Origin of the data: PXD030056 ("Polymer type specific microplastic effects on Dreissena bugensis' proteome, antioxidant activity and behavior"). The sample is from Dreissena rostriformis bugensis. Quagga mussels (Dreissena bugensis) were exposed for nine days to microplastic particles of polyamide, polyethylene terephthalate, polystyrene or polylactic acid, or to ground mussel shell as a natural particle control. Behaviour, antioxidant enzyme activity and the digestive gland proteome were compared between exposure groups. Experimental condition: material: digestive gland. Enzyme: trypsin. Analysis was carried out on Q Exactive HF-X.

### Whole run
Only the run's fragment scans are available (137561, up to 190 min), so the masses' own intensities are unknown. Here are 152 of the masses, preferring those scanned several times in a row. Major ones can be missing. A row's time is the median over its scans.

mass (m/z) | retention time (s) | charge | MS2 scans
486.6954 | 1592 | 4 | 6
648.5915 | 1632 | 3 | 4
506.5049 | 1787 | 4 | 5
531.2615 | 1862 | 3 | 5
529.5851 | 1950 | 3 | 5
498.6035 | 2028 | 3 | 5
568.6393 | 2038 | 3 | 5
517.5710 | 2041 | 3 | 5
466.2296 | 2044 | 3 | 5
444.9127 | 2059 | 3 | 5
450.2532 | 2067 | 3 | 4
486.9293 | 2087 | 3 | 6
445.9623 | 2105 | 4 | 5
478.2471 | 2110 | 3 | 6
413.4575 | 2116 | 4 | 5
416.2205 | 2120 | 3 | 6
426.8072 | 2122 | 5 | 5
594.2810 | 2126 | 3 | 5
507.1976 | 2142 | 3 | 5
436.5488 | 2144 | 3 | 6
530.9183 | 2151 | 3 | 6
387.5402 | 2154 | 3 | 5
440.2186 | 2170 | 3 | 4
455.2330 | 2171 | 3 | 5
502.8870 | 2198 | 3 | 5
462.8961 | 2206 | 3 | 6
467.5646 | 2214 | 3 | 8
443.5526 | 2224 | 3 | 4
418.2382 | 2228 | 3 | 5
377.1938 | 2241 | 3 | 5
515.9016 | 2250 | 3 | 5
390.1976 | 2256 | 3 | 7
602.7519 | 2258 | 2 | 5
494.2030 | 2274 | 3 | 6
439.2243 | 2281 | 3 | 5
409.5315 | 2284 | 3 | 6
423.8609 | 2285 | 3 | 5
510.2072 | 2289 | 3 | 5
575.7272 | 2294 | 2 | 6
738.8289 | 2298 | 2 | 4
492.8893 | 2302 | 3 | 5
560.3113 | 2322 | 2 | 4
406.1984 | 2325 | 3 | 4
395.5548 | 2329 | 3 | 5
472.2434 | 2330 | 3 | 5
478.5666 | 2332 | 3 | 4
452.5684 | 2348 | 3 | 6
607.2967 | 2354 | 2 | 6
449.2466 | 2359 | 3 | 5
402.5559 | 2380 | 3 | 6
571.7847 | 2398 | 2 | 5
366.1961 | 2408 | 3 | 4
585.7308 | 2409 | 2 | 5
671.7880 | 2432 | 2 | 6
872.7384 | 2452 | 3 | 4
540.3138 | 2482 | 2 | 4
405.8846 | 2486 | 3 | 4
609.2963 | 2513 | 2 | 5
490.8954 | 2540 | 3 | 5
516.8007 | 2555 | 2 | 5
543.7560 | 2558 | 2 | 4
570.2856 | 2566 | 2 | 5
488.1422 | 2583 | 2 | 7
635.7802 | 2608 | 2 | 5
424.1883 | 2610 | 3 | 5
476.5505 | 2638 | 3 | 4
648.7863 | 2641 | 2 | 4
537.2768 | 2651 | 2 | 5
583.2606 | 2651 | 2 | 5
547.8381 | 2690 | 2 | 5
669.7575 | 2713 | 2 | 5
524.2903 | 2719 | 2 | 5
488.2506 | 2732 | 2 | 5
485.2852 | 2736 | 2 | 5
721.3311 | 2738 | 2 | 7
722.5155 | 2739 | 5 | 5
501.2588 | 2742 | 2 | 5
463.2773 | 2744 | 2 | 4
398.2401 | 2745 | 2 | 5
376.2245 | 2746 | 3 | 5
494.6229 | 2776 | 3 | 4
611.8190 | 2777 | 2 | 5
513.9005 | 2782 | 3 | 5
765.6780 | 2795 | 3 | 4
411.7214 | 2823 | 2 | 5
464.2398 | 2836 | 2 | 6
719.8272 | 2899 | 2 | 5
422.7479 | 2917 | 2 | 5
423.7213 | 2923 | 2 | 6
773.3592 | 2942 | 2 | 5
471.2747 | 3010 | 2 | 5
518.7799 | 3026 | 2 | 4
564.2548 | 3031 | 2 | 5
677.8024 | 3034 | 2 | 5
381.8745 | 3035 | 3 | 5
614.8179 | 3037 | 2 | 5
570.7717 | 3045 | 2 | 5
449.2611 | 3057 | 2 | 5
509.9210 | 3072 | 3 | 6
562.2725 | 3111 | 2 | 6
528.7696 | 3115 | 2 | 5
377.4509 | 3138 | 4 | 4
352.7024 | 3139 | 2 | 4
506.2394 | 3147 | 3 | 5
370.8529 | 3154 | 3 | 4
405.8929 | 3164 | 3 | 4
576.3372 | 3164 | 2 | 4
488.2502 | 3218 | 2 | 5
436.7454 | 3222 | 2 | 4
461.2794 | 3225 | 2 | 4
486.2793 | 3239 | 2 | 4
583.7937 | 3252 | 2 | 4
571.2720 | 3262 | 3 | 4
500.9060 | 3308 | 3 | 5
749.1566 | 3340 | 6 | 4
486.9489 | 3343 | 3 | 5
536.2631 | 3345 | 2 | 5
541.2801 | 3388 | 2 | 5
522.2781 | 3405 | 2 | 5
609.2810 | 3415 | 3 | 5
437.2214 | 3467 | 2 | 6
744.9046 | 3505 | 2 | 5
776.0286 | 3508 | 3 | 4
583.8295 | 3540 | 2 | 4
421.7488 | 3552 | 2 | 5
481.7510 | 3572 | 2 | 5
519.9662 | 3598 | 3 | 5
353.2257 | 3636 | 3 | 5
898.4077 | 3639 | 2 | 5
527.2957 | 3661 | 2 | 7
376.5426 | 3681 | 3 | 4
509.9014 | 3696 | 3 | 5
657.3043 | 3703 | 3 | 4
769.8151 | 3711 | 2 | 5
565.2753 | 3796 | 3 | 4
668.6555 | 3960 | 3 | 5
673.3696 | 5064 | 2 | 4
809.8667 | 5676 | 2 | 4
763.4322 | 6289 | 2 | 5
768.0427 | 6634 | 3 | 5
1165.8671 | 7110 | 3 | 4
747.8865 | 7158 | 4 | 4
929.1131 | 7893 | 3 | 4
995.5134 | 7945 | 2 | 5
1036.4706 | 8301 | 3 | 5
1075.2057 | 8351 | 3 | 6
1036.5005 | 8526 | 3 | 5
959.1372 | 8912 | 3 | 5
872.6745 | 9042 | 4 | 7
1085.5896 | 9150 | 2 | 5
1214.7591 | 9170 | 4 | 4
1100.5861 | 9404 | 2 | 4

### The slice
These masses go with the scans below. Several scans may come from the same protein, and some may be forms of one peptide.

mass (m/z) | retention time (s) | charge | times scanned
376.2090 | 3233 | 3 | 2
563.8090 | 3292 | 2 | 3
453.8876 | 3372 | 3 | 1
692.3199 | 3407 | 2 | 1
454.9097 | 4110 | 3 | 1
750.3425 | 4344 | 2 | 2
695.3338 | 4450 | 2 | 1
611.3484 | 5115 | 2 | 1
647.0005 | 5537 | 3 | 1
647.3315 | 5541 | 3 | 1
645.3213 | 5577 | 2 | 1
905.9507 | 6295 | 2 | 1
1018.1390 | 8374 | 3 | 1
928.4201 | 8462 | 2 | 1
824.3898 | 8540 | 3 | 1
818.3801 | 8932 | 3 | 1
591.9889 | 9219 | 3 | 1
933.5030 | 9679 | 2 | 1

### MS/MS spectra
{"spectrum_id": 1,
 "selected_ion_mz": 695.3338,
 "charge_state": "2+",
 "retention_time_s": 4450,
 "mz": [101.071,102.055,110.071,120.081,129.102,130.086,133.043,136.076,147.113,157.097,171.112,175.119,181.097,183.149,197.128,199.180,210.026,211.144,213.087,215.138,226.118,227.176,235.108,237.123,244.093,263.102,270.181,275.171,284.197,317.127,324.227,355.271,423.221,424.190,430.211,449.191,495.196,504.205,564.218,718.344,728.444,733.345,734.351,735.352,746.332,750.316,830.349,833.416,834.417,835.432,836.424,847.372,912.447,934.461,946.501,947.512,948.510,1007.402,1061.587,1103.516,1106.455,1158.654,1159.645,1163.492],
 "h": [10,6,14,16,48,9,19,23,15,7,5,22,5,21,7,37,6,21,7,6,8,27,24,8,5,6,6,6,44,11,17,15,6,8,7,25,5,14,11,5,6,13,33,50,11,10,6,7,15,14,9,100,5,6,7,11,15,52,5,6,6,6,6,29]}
Explained peaks: 175.119 [y1] | 449.191 [y3] | 564.218 [y4] | 750.316 [y6] | 847.372 [y7] | 424.190 [y7++] | 1007.402 [y8] | 504.205 [y8++] | 1163.492 [y10] | 227.176 [b2] | 284.197 [b3] | 830.349 [y7-NH3] | 495.196 [y8-H2O++] | 199.180 [a2] | 129.102 [int. GV-CO] | 157.097 [int. GV] | 171.112 [int. LG] | 270.181 [int. LGV] | 317.127 [int. GVC[Carbamidomethyl]] | 430.211 [int. LGVC[Carbamidomethyl]] | 133.043 [immonium C(cam)]
Suggested sequence: LLGVC[Carbamidomethyl]PSVDNC[Carbamidomethyl]R, high
Protein: RRM domain-containing protein (DPMN_006260, A0A9D4MU84, Dreissena polymorpha)

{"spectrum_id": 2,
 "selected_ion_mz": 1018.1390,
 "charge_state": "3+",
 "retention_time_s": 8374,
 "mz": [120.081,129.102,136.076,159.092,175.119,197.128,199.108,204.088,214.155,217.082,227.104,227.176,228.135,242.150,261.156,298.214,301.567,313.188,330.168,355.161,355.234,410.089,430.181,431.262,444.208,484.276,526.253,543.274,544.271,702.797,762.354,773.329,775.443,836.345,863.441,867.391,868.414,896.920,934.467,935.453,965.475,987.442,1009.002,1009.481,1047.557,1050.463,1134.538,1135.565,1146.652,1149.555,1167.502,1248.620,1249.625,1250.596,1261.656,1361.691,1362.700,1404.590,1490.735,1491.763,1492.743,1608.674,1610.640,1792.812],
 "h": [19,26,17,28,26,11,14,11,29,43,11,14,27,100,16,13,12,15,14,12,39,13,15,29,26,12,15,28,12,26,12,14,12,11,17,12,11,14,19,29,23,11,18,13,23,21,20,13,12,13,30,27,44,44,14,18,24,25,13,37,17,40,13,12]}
Explained peaks: 261.156 [y2] | 836.345 [y7] | 1404.590 [y12] | 702.797 [y12++] | 242.150 [b2] | 355.234 [b3] | 863.441 [b7] | 1047.557 [b9] | 1146.652 [b10] | 1261.656 [b11] | 129.102 [y1-H2O] | 214.155 [a2] | 313.188 [int. QIA] | 355.161 [int. PEQ] | 159.092 [immonium W]
Suggested sequence: IQLWGHQIAVDWAEPEQDVDDDVMNK via the M+1 peak, fairly high
Protein: RRM domain-containing protein (DPMN_006260, A0A9D4MU84, Dreissena polymorpha)

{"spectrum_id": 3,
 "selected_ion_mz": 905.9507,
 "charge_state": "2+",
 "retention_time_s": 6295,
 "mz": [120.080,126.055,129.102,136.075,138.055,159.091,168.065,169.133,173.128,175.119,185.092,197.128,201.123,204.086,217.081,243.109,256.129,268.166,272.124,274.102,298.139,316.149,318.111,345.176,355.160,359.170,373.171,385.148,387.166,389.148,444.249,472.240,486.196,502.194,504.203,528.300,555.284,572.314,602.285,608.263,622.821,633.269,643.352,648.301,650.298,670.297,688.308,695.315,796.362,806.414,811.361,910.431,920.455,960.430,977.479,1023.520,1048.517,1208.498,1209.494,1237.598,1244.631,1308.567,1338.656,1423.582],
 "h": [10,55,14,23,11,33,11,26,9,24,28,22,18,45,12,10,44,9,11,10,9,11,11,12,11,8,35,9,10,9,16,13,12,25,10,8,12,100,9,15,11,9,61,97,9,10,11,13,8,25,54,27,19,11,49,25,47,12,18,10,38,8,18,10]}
Explained peaks: 648.301 [y6] | 811.361 [y7] | 910.431 [y8] | 1023.520 [y9] | 1237.598 [y11] | 1338.656 [y12] | 201.123 [b2] | 316.149 [b3] | 373.171 [b4] | 472.240 [b5] | 688.308 [b7] | 129.102 [y1-H2O] | 298.139 [b3-H2O] | 355.160 [b4-H2O] | 555.284 [b6-H2O] | 670.297 [b7-H2O] | 173.128 [a2] | 345.176 [a4] | 256.129 [int. PSA] | 272.124 [int. DGV] | 274.102 [int. TDG] | 318.111 [int. AMD] | 387.166 [int. PSAM] | 502.194 [int. PSAMD] | 136.075 [immonium Y]
Suggested sequence: VTDGVTDVIVYPSAMDK via the M+1 peak, high
Protein: RRM domain-containing protein (DPMN_006260, A0A9D4MU84, Dreissena polymorpha)

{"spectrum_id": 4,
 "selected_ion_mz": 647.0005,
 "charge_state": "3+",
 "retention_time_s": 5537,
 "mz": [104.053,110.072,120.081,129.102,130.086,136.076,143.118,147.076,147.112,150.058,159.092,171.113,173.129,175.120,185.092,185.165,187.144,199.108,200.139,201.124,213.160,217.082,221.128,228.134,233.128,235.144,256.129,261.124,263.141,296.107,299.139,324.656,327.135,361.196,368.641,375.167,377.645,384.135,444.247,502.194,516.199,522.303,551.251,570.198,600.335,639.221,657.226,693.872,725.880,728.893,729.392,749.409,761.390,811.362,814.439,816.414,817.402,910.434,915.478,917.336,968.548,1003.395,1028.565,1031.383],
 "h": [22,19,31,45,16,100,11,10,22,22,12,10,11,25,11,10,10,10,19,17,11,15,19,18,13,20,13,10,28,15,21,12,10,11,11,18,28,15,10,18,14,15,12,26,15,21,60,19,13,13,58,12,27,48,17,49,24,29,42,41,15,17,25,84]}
Explained peaks: 147.112 [y1] | 551.251 [y5] | 324.656 [y6++] | 811.362 [y7] | 910.434 [y8] | 444.247 [b4] | 600.335 [b6] | 816.414 [b8] | 915.478 [b9] | 1028.565 [b10] | 129.102 [y1-H2O] | 130.086 [y1-NH3] | 375.167 [y3-H2O] | 728.893 [b14-H2O++] | 256.129 [int. PSA] | 502.194 [int. PSAMD] | 104.053 [immonium M] | 136.076 [immonium Y] | 729.392 [b14-H2O++ 13C]
Suggested sequence: KVTDGVTDVIVYPSAMDK via the M+1 peak, high
Protein: RRM domain-containing protein (DPMN_006260, A0A9D4MU84, Dreissena polymorpha)

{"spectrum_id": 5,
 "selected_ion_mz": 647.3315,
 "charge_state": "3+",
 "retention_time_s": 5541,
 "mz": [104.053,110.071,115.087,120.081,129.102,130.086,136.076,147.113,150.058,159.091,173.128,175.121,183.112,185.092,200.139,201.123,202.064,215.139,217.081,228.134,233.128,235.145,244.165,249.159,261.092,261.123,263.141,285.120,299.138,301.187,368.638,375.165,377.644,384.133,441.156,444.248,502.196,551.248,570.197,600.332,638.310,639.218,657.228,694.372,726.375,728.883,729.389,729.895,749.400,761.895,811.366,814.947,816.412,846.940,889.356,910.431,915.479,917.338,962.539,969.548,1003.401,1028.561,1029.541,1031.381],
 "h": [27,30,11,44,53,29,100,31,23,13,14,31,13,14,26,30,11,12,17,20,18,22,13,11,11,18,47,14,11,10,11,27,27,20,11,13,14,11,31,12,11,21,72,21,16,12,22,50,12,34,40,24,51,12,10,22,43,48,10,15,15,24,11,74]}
Explained peaks: 147.113 [y1] | 551.248 [y5] | 811.366 [y7] | 910.431 [y8] | 444.248 [b4] | 600.332 [b6] | 816.412 [b8] | 915.479 [b9] | 1028.561 [b10] | 694.372 [b13++] | 129.102 [y1-H2O] | 130.086 [y1-NH3] | 375.165 [y3-H2O] | 728.883 [b14-H2O++] | 729.389 [b14-NH3++] | 502.196 [int. PSAMD] | 104.053 [immonium M] | 136.076 [immonium Y] | 729.895 [b14-NH3++ 13C]
Suggested sequence: KVTDGVTDVIVYPSAMDK via the M+2 peak, fairly high
Protein: RRM domain-containing protein (DPMN_006260, A0A9D4MU84, Dreissena polymorpha)

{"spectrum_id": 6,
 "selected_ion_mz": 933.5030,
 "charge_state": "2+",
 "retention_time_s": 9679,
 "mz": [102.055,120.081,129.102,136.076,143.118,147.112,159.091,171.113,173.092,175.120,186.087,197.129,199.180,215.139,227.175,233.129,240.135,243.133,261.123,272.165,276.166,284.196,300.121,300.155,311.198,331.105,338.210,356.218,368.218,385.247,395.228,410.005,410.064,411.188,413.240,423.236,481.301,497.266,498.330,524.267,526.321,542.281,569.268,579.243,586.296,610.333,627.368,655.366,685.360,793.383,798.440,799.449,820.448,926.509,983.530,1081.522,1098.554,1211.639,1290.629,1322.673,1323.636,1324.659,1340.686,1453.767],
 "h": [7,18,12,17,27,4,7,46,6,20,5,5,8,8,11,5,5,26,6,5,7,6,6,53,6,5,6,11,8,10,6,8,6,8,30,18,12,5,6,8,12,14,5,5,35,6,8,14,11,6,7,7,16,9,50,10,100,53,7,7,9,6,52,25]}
Explained peaks: 175.120 [y1] | 276.166 [y2] | 423.236 [y3] | 586.296 [y4] | 685.360 [y5] | 798.440 [y6] | 926.509 [y7] | 983.530 [y8] | 1098.554 [y9] | 1211.639 [y10] | 1340.686 [y11] | 1453.767 [y12] | 171.113 [b2] | 300.155 [b3] | 413.240 [b4] | 526.321 [b5] | 655.366 [b6] | 569.268 [y4-NH3] | 1081.522 [y9-NH3] | 1322.673 [y11-H2O] | 395.228 [b4-H2O] | 143.118 [a2] | 385.247 [a4] | 498.330 [a5] | 627.368 [a6] | 186.087 [int. GQ] | 199.180 [int. LL-CO] | 215.139 [int. LE-CO] | 227.175 [int. LL] | 243.133 [int. LE] | 338.210 [int. LEL-H2O] | 356.218 [int. LEL] | 102.055 [immonium E] | 120.081 [immonium F] | 136.076 [immonium Y]
Suggested sequence: GLELLELN[Deamidated]GQLVYFTR, high
Protein: SAM-dependent MTase RsmB/NOP-type domain-containing protein (DPMN_169396, A0A9D4IC68, Dreissena polymorpha)

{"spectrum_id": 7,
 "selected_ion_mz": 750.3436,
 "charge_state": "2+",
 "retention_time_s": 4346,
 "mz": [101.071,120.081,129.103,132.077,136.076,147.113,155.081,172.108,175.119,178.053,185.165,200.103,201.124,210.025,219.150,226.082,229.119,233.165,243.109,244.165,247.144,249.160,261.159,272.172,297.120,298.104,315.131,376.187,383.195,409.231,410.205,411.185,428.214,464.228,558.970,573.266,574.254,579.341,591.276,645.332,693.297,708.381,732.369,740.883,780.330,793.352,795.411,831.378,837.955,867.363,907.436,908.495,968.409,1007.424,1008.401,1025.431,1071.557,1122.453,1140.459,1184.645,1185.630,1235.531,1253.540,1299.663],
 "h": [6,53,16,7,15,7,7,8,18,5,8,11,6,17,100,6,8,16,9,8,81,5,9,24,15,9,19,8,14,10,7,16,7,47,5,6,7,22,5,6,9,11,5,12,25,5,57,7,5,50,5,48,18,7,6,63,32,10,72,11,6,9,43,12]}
Explained peaks: 175.119 [y1] | 693.297 [y6] | 780.330 [y7] | 867.363 [y8] | 968.409 [y9] | 1025.431 [y10] | 1140.459 [y11] | 1253.540 [y12] | 247.144 [b2] | 1007.424 [y10-H2O] | 1008.401 [y10-NH3] | 1122.453 [y11-H2O] | 1235.531 [y12-H2O] | 219.150 [a2] | 201.124 [int. LD-CO] | 229.119 [int. LD] | 233.165 [int. FL-CO] | 261.159 [int. FL] | 376.187 [int. FLD] | 120.081 [immonium F]
Suggested sequence: VFLDGTSSND[Methyl]GAM[Oxidation]R, low; else VFLDGTSSNDGAM[Oxidation]R[Methyl], very low
The peaks do not settle the modification site.
Protein: SAM-dependent MTase RsmB/NOP-type domain-containing protein (DPMN_169396, A0A9D4IC68, Dreissena polymorpha), if the peptide is right

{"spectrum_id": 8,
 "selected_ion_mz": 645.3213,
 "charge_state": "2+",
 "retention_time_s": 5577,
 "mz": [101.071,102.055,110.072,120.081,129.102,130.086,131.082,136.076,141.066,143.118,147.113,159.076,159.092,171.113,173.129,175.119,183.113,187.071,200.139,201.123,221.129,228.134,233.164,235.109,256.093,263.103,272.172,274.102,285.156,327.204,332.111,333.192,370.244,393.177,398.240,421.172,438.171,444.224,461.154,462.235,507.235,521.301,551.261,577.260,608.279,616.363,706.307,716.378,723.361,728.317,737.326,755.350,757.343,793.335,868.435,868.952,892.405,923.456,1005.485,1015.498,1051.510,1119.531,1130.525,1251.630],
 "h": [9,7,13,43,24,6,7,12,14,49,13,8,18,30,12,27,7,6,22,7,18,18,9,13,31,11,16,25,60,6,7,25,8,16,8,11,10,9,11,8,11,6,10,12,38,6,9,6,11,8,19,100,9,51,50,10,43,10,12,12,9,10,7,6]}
Explained peaks: 147.113 [y1] | 333.192 [y2] | 462.235 [y3] | 577.260 [y4] | 706.307 [y5] | 793.335 [y6] | 892.405 [y7] | 1005.485 [y8] | 1119.531 [y9] | 171.113 [b2] | 285.156 [b3] | 398.240 [b4] | 129.102 [y1-H2O] | 130.086 [y1-NH3] | 444.224 [y3-H2O] | 551.261 [y9-H2O++] | 143.118 [a2] | 370.244 [a4] | 327.204 [int. NLV] | 332.111 [int. SED] | 461.154 [int. SEDE] | 102.055 [immonium E] | 159.092 [immonium W]
Suggested sequence: GINLVSEDEWK, high
Protein: SAM-dependent MTase RsmB/NOP-type domain-containing protein (DPMN_169396, A0A9D4IC68, Dreissena polymorpha)

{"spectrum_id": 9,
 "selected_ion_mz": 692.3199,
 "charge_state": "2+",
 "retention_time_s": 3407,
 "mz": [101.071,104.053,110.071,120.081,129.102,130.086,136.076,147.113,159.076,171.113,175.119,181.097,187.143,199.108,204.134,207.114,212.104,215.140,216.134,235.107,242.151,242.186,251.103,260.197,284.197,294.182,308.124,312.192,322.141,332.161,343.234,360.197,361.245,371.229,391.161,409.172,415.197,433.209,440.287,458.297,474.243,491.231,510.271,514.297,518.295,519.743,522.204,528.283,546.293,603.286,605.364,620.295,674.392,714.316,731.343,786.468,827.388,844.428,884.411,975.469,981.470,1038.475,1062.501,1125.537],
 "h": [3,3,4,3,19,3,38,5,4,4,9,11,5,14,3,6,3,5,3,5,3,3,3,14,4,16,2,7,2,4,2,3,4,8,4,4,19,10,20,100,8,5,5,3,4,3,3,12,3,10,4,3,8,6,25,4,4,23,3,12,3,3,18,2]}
Explained peaks: 175.119 [y1] | 360.197 [y3] | 474.243 [y4] | 603.286 [y5] | 731.343 [y6] | 844.428 [y7] | 975.469 [y8] | 1062.501 [y9] | 159.076 [b2] | 322.141 [b3] | 409.172 [b4] | 714.316 [y6-NH3] | 391.161 [b4-H2O] | 522.204 [b5-H2O] | 308.124 [int. GYS] | 101.071 [immonium Q] | 104.053 [immonium M] | 136.076 [immonium Y]
Suggested sequence: TGYSMIQENGQR, high
Protein: RRM domain-containing protein (DPMN_006260, A0A9D4MU84, Dreissena polymorpha)

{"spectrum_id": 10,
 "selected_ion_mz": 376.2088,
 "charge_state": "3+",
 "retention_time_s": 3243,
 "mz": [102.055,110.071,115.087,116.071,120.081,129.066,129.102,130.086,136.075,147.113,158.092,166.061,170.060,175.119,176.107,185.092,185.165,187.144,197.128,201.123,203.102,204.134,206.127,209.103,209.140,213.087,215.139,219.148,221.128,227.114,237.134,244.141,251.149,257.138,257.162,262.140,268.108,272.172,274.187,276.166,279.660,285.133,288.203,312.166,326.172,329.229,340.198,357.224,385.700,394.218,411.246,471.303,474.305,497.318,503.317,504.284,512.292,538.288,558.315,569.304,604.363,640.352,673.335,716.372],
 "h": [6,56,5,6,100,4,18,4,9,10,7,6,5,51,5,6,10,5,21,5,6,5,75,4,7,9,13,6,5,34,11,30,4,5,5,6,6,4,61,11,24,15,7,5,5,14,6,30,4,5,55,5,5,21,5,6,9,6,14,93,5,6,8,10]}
Explained peaks: 175.119 [y1] | 274.187 [y2] | 411.246 [y3] | 206.127 [y3++] | 558.315 [y4] | 279.660 [y4++] | 673.335 [y5] | 385.700 [y6++] | 244.141 [b2] | 357.224 [b3] | 569.304 [b5] | 716.372 [b6] | 158.092 [y1-NH3] | 257.162 [y2-NH3] | 394.218 [y3-NH3] | 227.114 [b2-NH3] | 340.198 [b3-NH3] | 329.229 [a3] | 185.092 [int. PD-CO] | 209.140 [int. HV-CO] | 213.087 [int. PD] | 237.134 [int. HV] | 257.138 [int. FH-CO] | 285.133 [int. FH] | 326.172 [int. LPD] | 110.071 [immonium H] | 120.081 [immonium F]
Suggested sequence: SRLPDFHVR, high
Protein: SAM-dependent MTase RsmB/NOP-type domain-containing protein (DPMN_169396, A0A9D4IC68, Dreissena polymorpha)

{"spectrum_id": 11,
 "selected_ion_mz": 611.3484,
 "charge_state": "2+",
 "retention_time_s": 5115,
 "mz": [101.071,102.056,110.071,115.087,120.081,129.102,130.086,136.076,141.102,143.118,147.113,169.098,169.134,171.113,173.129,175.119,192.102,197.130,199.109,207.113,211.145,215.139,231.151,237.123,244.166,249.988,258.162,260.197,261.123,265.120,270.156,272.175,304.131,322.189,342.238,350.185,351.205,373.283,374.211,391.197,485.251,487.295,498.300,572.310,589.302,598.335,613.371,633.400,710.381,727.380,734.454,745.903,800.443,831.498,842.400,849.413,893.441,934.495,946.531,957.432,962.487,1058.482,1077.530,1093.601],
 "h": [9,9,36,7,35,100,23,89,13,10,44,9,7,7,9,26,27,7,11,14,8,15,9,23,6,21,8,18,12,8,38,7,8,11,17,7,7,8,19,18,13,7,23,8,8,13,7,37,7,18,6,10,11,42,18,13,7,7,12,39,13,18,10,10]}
Explained peaks: 147.113 [y1] | 260.197 [y2] | 373.283 [y3] | 633.400 [y5] | 734.454 [y6] | 831.498 [y7] | 946.531 [y8] | 1093.601 [y9] | 391.197 [b3] | 589.302 [b5] | 849.413 [b7] | 962.487 [b8] | 129.102 [y1-H2O] | 130.086 [y1-NH3] | 258.162 [b2-H2O] | 374.211 [int. PYL] | 487.295 [int. PYLL] | 572.310 [int. PTPYL] | 120.081 [immonium F] | 136.076 [immonium Y]
Suggested sequence: KFDPTPYLLK, high
Protein: SAM-dependent MTase RsmB/NOP-type domain-containing protein (DPMN_169396, A0A9D4IC68, Dreissena polymorpha)

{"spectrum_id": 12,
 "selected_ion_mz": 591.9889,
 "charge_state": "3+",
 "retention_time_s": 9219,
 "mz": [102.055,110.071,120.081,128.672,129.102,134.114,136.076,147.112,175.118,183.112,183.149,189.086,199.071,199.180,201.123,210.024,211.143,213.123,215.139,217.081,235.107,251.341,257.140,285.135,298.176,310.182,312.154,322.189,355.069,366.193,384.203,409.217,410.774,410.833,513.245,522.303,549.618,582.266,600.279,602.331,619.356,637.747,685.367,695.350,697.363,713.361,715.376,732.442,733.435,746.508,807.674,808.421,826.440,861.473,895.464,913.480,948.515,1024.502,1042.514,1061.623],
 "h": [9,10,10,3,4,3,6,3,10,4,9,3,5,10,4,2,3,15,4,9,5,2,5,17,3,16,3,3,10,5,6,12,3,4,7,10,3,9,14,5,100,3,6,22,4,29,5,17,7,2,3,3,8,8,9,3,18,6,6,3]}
Explained peaks: 175.118 [y1] | 322.189 [y2] | 409.217 [y3] | 522.303 [y4] | 619.356 [y5] | 310.182 [y5++] | 732.442 [y6] | 861.473 [y7] | 948.515 [y8] | 285.135 [b2] | 384.203 [b3] | 513.245 [b4] | 600.279 [b5] | 713.361 [b6] | 826.440 [b7] | 913.480 [b8] | 1042.514 [b9] | 602.331 [y5-NH3] | 366.193 [b3-H2O] | 582.266 [b5-H2O] | 695.350 [b6-H2O] | 895.464 [b8-H2O] | 1024.502 [b9-H2O] | 257.140 [a2] | 685.367 [a6] | 183.112 [int. SL-H2O] | 183.149 [int. LP-CO] | 189.086 [int. ES-CO] | 199.071 [int. ES-H2O] | 201.123 [int. SL] | 211.143 [int. LP] | 217.081 [int. ES] | 235.107 [int. SF] | 298.176 [int. PLS] | 102.055 [immonium E] | 110.071 [immonium H] | 120.081 [immonium F]
Suggested sequence: HFVESLLSELPLSFR, high
Protein: SAM-dependent MTase RsmB/NOP-type domain-containing protein (DPMN_169396, A0A9D4IC68, Dreissena polymorpha)

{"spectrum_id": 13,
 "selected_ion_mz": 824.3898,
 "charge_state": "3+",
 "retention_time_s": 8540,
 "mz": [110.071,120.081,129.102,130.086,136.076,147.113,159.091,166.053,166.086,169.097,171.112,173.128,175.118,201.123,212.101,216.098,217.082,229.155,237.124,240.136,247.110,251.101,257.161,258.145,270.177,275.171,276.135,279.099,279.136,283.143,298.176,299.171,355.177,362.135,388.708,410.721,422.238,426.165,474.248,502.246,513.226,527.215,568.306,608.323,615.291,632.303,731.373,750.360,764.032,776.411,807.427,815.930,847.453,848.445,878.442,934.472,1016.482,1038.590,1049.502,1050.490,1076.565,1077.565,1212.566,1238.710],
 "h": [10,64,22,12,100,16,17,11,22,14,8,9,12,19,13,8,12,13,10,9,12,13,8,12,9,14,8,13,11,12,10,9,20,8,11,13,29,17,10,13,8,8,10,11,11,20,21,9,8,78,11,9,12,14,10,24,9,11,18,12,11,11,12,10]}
Explained peaks: 147.113 [y1] | 275.171 [y2] | 422.238 [y3] | 608.323 [y4] | 776.411 [y6] | 388.708 [y6++] | 847.453 [y7] | 934.472 [y8] | 1049.502 [y9] | 1212.566 [y10] | 247.110 [b2] | 632.303 [b6] | 731.373 [b7] | 878.442 [b8] | 129.102 [y1-H2O] | 130.086 [y1-NH3] | 257.161 [y2-H2O] | 258.145 [y2-NH3] | 568.306 [b6-CH4SO] | 169.097 [int. AP] | 171.112 [int. GL] | 216.098 [int. SQ] | 217.082 [int. DT] | 240.136 [int. APA] | 251.101 [int. YD-CO] | 276.135 [int. FQ] | 279.099 [int. YD] | 299.171 [int. QGL] | 355.177 [int. PAW] | 426.165 [int. FYD] | 502.246 [int. PAWF] | 527.215 [int. FYDT] | 120.081 [immonium F] | 136.076 [immonium Y] | 159.091 [immonium W]
Suggested sequence: VM[Oxidation]SQGLVFYDTYDSAPAWFQK via the M+2 peak, high
Protein: SAM-dependent MTase RsmB/NOP-type domain-containing protein (DPMN_169396, A0A9D4IC68, Dreissena polymorpha)

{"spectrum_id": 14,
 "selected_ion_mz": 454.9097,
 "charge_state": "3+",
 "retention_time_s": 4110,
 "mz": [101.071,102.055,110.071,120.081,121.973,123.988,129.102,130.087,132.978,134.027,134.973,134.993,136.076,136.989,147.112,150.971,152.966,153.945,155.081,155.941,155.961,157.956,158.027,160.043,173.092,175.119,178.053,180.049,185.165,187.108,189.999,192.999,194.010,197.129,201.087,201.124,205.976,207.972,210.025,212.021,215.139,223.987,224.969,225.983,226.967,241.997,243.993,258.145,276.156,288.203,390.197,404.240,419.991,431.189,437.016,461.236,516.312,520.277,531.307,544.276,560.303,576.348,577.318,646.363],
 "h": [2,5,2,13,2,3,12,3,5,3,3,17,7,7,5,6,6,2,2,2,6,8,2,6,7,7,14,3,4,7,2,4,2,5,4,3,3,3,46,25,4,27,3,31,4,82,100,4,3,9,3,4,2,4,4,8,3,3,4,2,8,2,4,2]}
Explained peaks: 147.112 [y1] | 276.156 [y2] | 390.197 [y3] | 461.236 [y4] | 560.303 [y5] | 544.276 [b10++] | 129.102 [y1-H2O] | 130.087 [y1-NH3] | 258.145 [y2-H2O] | 102.055 [immonium E] | 120.081 [immonium F]
Suggested sequence: KMPEGFLVANEK, low
Protein: SAM-dependent MTase RsmB/NOP-type domain-containing protein (DPMN_169396, A0A9D4IC68, Dreissena polymorpha), if the peptide is right

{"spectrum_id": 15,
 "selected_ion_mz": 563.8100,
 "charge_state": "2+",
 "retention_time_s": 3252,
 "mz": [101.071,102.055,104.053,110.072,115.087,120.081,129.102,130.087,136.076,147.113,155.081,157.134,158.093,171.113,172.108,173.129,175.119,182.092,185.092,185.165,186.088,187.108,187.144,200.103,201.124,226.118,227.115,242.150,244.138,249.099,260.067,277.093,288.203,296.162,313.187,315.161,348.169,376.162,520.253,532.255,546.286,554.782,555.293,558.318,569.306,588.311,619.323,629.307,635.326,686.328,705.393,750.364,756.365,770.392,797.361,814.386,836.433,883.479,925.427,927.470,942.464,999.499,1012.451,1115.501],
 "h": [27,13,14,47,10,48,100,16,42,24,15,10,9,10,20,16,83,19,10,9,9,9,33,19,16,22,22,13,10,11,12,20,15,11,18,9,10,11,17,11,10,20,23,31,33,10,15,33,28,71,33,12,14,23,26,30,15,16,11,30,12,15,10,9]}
Same neutral mass as scan 10, at another charge and at about the same time. The peaks in common include that scan's b2, b5, y1 and y4.
Explained peaks: 175.119 [y1] | 558.318 [y4] | 770.392 [y6] | 883.479 [y7] | 244.138 [b2] | 569.306 [b5] | 158.093 [y1-NH3] | 227.115 [b2-NH3] | 555.293 [precursor-NH3++] | 110.072 [immonium H] | 120.081 [immonium F]
Suggested sequence: SRLPDFHVR, high
Protein: SAM-dependent MTase RsmB/NOP-type domain-containing protein (DPMN_169396, A0A9D4IC68, Dreissena polymorpha)

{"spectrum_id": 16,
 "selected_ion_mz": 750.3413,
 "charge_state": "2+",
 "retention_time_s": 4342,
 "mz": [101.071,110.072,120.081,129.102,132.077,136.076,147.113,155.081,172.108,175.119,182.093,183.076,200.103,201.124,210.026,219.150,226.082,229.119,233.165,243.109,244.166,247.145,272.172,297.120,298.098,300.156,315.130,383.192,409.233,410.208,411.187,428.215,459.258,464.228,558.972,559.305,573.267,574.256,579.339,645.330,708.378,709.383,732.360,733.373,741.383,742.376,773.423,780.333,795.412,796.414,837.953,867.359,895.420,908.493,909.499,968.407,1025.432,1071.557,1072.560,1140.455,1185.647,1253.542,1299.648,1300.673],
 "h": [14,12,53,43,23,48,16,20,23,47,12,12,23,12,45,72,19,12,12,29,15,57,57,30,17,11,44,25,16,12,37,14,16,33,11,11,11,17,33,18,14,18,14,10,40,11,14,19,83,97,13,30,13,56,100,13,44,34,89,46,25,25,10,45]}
Explained peaks: no assignments
Suggested sequence: unidentified

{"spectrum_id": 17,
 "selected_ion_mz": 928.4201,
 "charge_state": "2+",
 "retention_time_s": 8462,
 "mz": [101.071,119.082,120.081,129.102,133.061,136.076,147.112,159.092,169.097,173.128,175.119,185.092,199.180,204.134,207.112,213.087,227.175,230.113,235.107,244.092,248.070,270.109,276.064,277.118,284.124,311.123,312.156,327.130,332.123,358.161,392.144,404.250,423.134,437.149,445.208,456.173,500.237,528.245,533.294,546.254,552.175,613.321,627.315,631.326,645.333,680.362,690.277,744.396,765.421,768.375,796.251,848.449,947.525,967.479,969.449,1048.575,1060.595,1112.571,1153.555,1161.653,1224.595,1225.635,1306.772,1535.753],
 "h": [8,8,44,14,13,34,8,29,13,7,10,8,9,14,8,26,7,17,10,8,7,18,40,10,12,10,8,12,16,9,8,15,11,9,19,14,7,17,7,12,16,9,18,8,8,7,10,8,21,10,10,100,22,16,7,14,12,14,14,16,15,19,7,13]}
Explained peaks: 147.112 [y1] | 204.134 [y2] | 404.250 [y4] | 533.294 [y5] | 680.362 [y6] | 848.449 [y8] | 947.525 [y9] | 1060.595 [y10] | 276.064 [b2] | 423.134 [b3] | 552.175 [b4] | 796.251 [b6] | 129.102 [y1-H2O] | 248.070 [a2] | 358.161 [int. DEL] | 392.144 [int. FED] | 437.149 [int. C[Carbamidomethyl]FE] | 445.208 [int. PAFE] | 546.254 [int. PAFET] | 120.081 [immonium F]
Suggested sequence: DC[Carbamidomethyl]FEDELVPAFETVGK, high
Protein: RRM domain-containing protein (DPMN_006260, A0A9D4MU84, Dreissena polymorpha)

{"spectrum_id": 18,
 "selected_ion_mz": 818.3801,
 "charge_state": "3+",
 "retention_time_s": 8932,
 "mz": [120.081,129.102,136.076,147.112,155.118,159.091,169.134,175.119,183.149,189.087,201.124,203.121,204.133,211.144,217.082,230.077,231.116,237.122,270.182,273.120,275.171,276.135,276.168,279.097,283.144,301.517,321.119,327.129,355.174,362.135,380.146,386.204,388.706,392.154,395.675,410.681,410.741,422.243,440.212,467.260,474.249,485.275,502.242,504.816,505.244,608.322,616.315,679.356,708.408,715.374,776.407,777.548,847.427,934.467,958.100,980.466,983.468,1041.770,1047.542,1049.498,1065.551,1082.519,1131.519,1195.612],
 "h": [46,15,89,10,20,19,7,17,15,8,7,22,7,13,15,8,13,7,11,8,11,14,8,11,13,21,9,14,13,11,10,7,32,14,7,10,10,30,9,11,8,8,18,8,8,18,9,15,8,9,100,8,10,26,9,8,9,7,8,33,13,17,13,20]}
Explained peaks: 147.112 [y1] | 275.171 [y2] | 422.243 [y3] | 608.322 [y4] | 679.356 [y5] | 776.407 [y6] | 388.706 [y6++] | 934.467 [y8] | 1049.498 [y9] | 231.116 [b2] | 616.315 [b6] | 715.374 [b7] | 129.102 [y1-H2O] | 203.121 [a2] | 189.087 [int. DT-CO] | 217.082 [int. DT] | 270.182 [int. GLV] | 273.120 [int. SQG] | 276.135 [int. FQ] | 279.097 [int. YD] | 355.174 [int. PAW] | 362.135 [int. YDT-H2O] | 380.146 [int. YDT] | 386.204 [int. SQGL] | 502.242 [int. PAWF] | 120.081 [immonium F] | 136.076 [immonium Y] | 159.091 [immonium W]
Suggested sequence: VMSQGLVFYDTYDSAPAWFQK, fairly high
Protein: SAM-dependent MTase RsmB/NOP-type domain-containing protein (DPMN_169396, A0A9D4IC68, Dreissena polymorpha)

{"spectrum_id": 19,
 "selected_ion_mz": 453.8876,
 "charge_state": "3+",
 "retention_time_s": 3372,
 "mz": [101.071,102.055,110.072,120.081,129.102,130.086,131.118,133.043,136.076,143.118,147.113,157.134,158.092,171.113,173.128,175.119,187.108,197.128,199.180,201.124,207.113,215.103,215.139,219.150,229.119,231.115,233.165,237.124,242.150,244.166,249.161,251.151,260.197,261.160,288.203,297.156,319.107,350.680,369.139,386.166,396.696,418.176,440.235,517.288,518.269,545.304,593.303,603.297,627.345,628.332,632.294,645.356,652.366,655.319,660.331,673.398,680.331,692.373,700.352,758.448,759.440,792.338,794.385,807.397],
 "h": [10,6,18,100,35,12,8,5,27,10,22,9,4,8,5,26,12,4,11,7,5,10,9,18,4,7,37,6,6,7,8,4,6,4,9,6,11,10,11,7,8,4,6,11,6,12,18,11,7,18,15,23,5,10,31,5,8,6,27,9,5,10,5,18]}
Explained peaks: 175.119 [y1] | 440.235 [y3] | 603.297 [y4] | 700.352 [y5] | 350.680 [y5++] | 319.107 [b3] | 418.176 [b4] | 158.092 [y1-NH3] | 133.043 [a1] | 680.331 [precursor++] | 101.071 [immonium Q] | 102.055 [immonium E] | 110.072 [immonium H] | 136.076 [immonium Y]
Suggested sequence: C[Carbamidomethyl]SAVEIPYQHR, high
Protein: Serpin domain-containing protein (DPMN_160153, A0A9D4INI1, Dreissena polymorpha)

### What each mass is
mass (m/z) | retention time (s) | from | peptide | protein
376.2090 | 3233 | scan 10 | SRLPDFHVR | SAM-dependent MTase RsmB/NOP-type domain-containing protein (A0A9D4IC68)
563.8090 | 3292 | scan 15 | SRLPDFHVR | SAM-dependent MTase RsmB/NOP-type domain-containing protein (A0A9D4IC68)
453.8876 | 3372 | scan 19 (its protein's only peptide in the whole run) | C[Carbamidomethyl]SAVEIPYQHR | Serpin domain-containing protein (A0A9D4INI1) (rests on one peptide)
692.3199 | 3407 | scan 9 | TGYSMIQENGQR | RRM domain-containing protein (A0A9D4MU84)
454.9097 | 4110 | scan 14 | KMPEGFLVANEK (uncertain) | SAM-dependent MTase RsmB/NOP-type domain-containing protein (A0A9D4IC68), if the peptide is right
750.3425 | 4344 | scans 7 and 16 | VFLDGTSSND[Methyl]GAM[Oxidation]R (uncertain) | SAM-dependent MTase RsmB/NOP-type domain-containing protein (A0A9D4IC68), if the peptide is right
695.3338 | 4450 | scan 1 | LLGVC[Carbamidomethyl]PSVDNC[Carbamidomethyl]R | RRM domain-containing protein (A0A9D4MU84)
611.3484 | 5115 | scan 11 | KFDPTPYLLK | SAM-dependent MTase RsmB/NOP-type domain-containing protein (A0A9D4IC68)
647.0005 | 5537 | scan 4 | KVTDGVTDVIVYPSAMDK via the M+1 peak | RRM domain-containing protein (A0A9D4MU84)
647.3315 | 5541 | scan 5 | KVTDGVTDVIVYPSAMDK via the M+2 peak | RRM domain-containing protein (A0A9D4MU84)
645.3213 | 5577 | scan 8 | GINLVSEDEWK | SAM-dependent MTase RsmB/NOP-type domain-containing protein (A0A9D4IC68)
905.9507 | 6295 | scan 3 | VTDGVTDVIVYPSAMDK via the M+1 peak | RRM domain-containing protein (A0A9D4MU84)
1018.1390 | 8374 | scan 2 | IQLWGHQIAVDWAEPEQDVDDDVMNK via the M+1 peak | RRM domain-containing protein (A0A9D4MU84)
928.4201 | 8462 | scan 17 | DC[Carbamidomethyl]FEDELVPAFETVGK | RRM domain-containing protein (A0A9D4MU84)
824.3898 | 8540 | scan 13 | VM[Oxidation]SQGLVFYDTYDSAPAWFQK via the M+2 peak | SAM-dependent MTase RsmB/NOP-type domain-containing protein (A0A9D4IC68)
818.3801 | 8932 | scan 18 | VMSQGLVFYDTYDSAPAWFQK | SAM-dependent MTase RsmB/NOP-type domain-containing protein (A0A9D4IC68)
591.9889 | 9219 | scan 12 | HFVESLLSELPLSFR | SAM-dependent MTase RsmB/NOP-type domain-containing protein (A0A9D4IC68)
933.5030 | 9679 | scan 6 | GLELLELN[Deamidated]GQLVYFTR | SAM-dependent MTase RsmB/NOP-type domain-containing protein (A0A9D4IC68)

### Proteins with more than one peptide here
- Scans 1, 2, 3, 4, 5, 9 and 17: 6 peptides of RRM domain-containing protein (DPMN_006260, A0A9D4MU84, Dreissena polymorpha). These scans cover residues 19-30, 58-73, 118-129, 150-167 and 196-221 of its 223 residues.
- Scans 6, 8, 10, 11, 12, 13, 15 and 18: 6 peptides of SAM-dependent MTase RsmB/NOP-type domain-containing protein (DPMN_169396, A0A9D4IC68, Dreissena polymorpha). These scans cover residues 37-62, 298-313, 342-350, 358-378 and 542-551 of its 721 residues. Scans 7 and 14 may belong here too.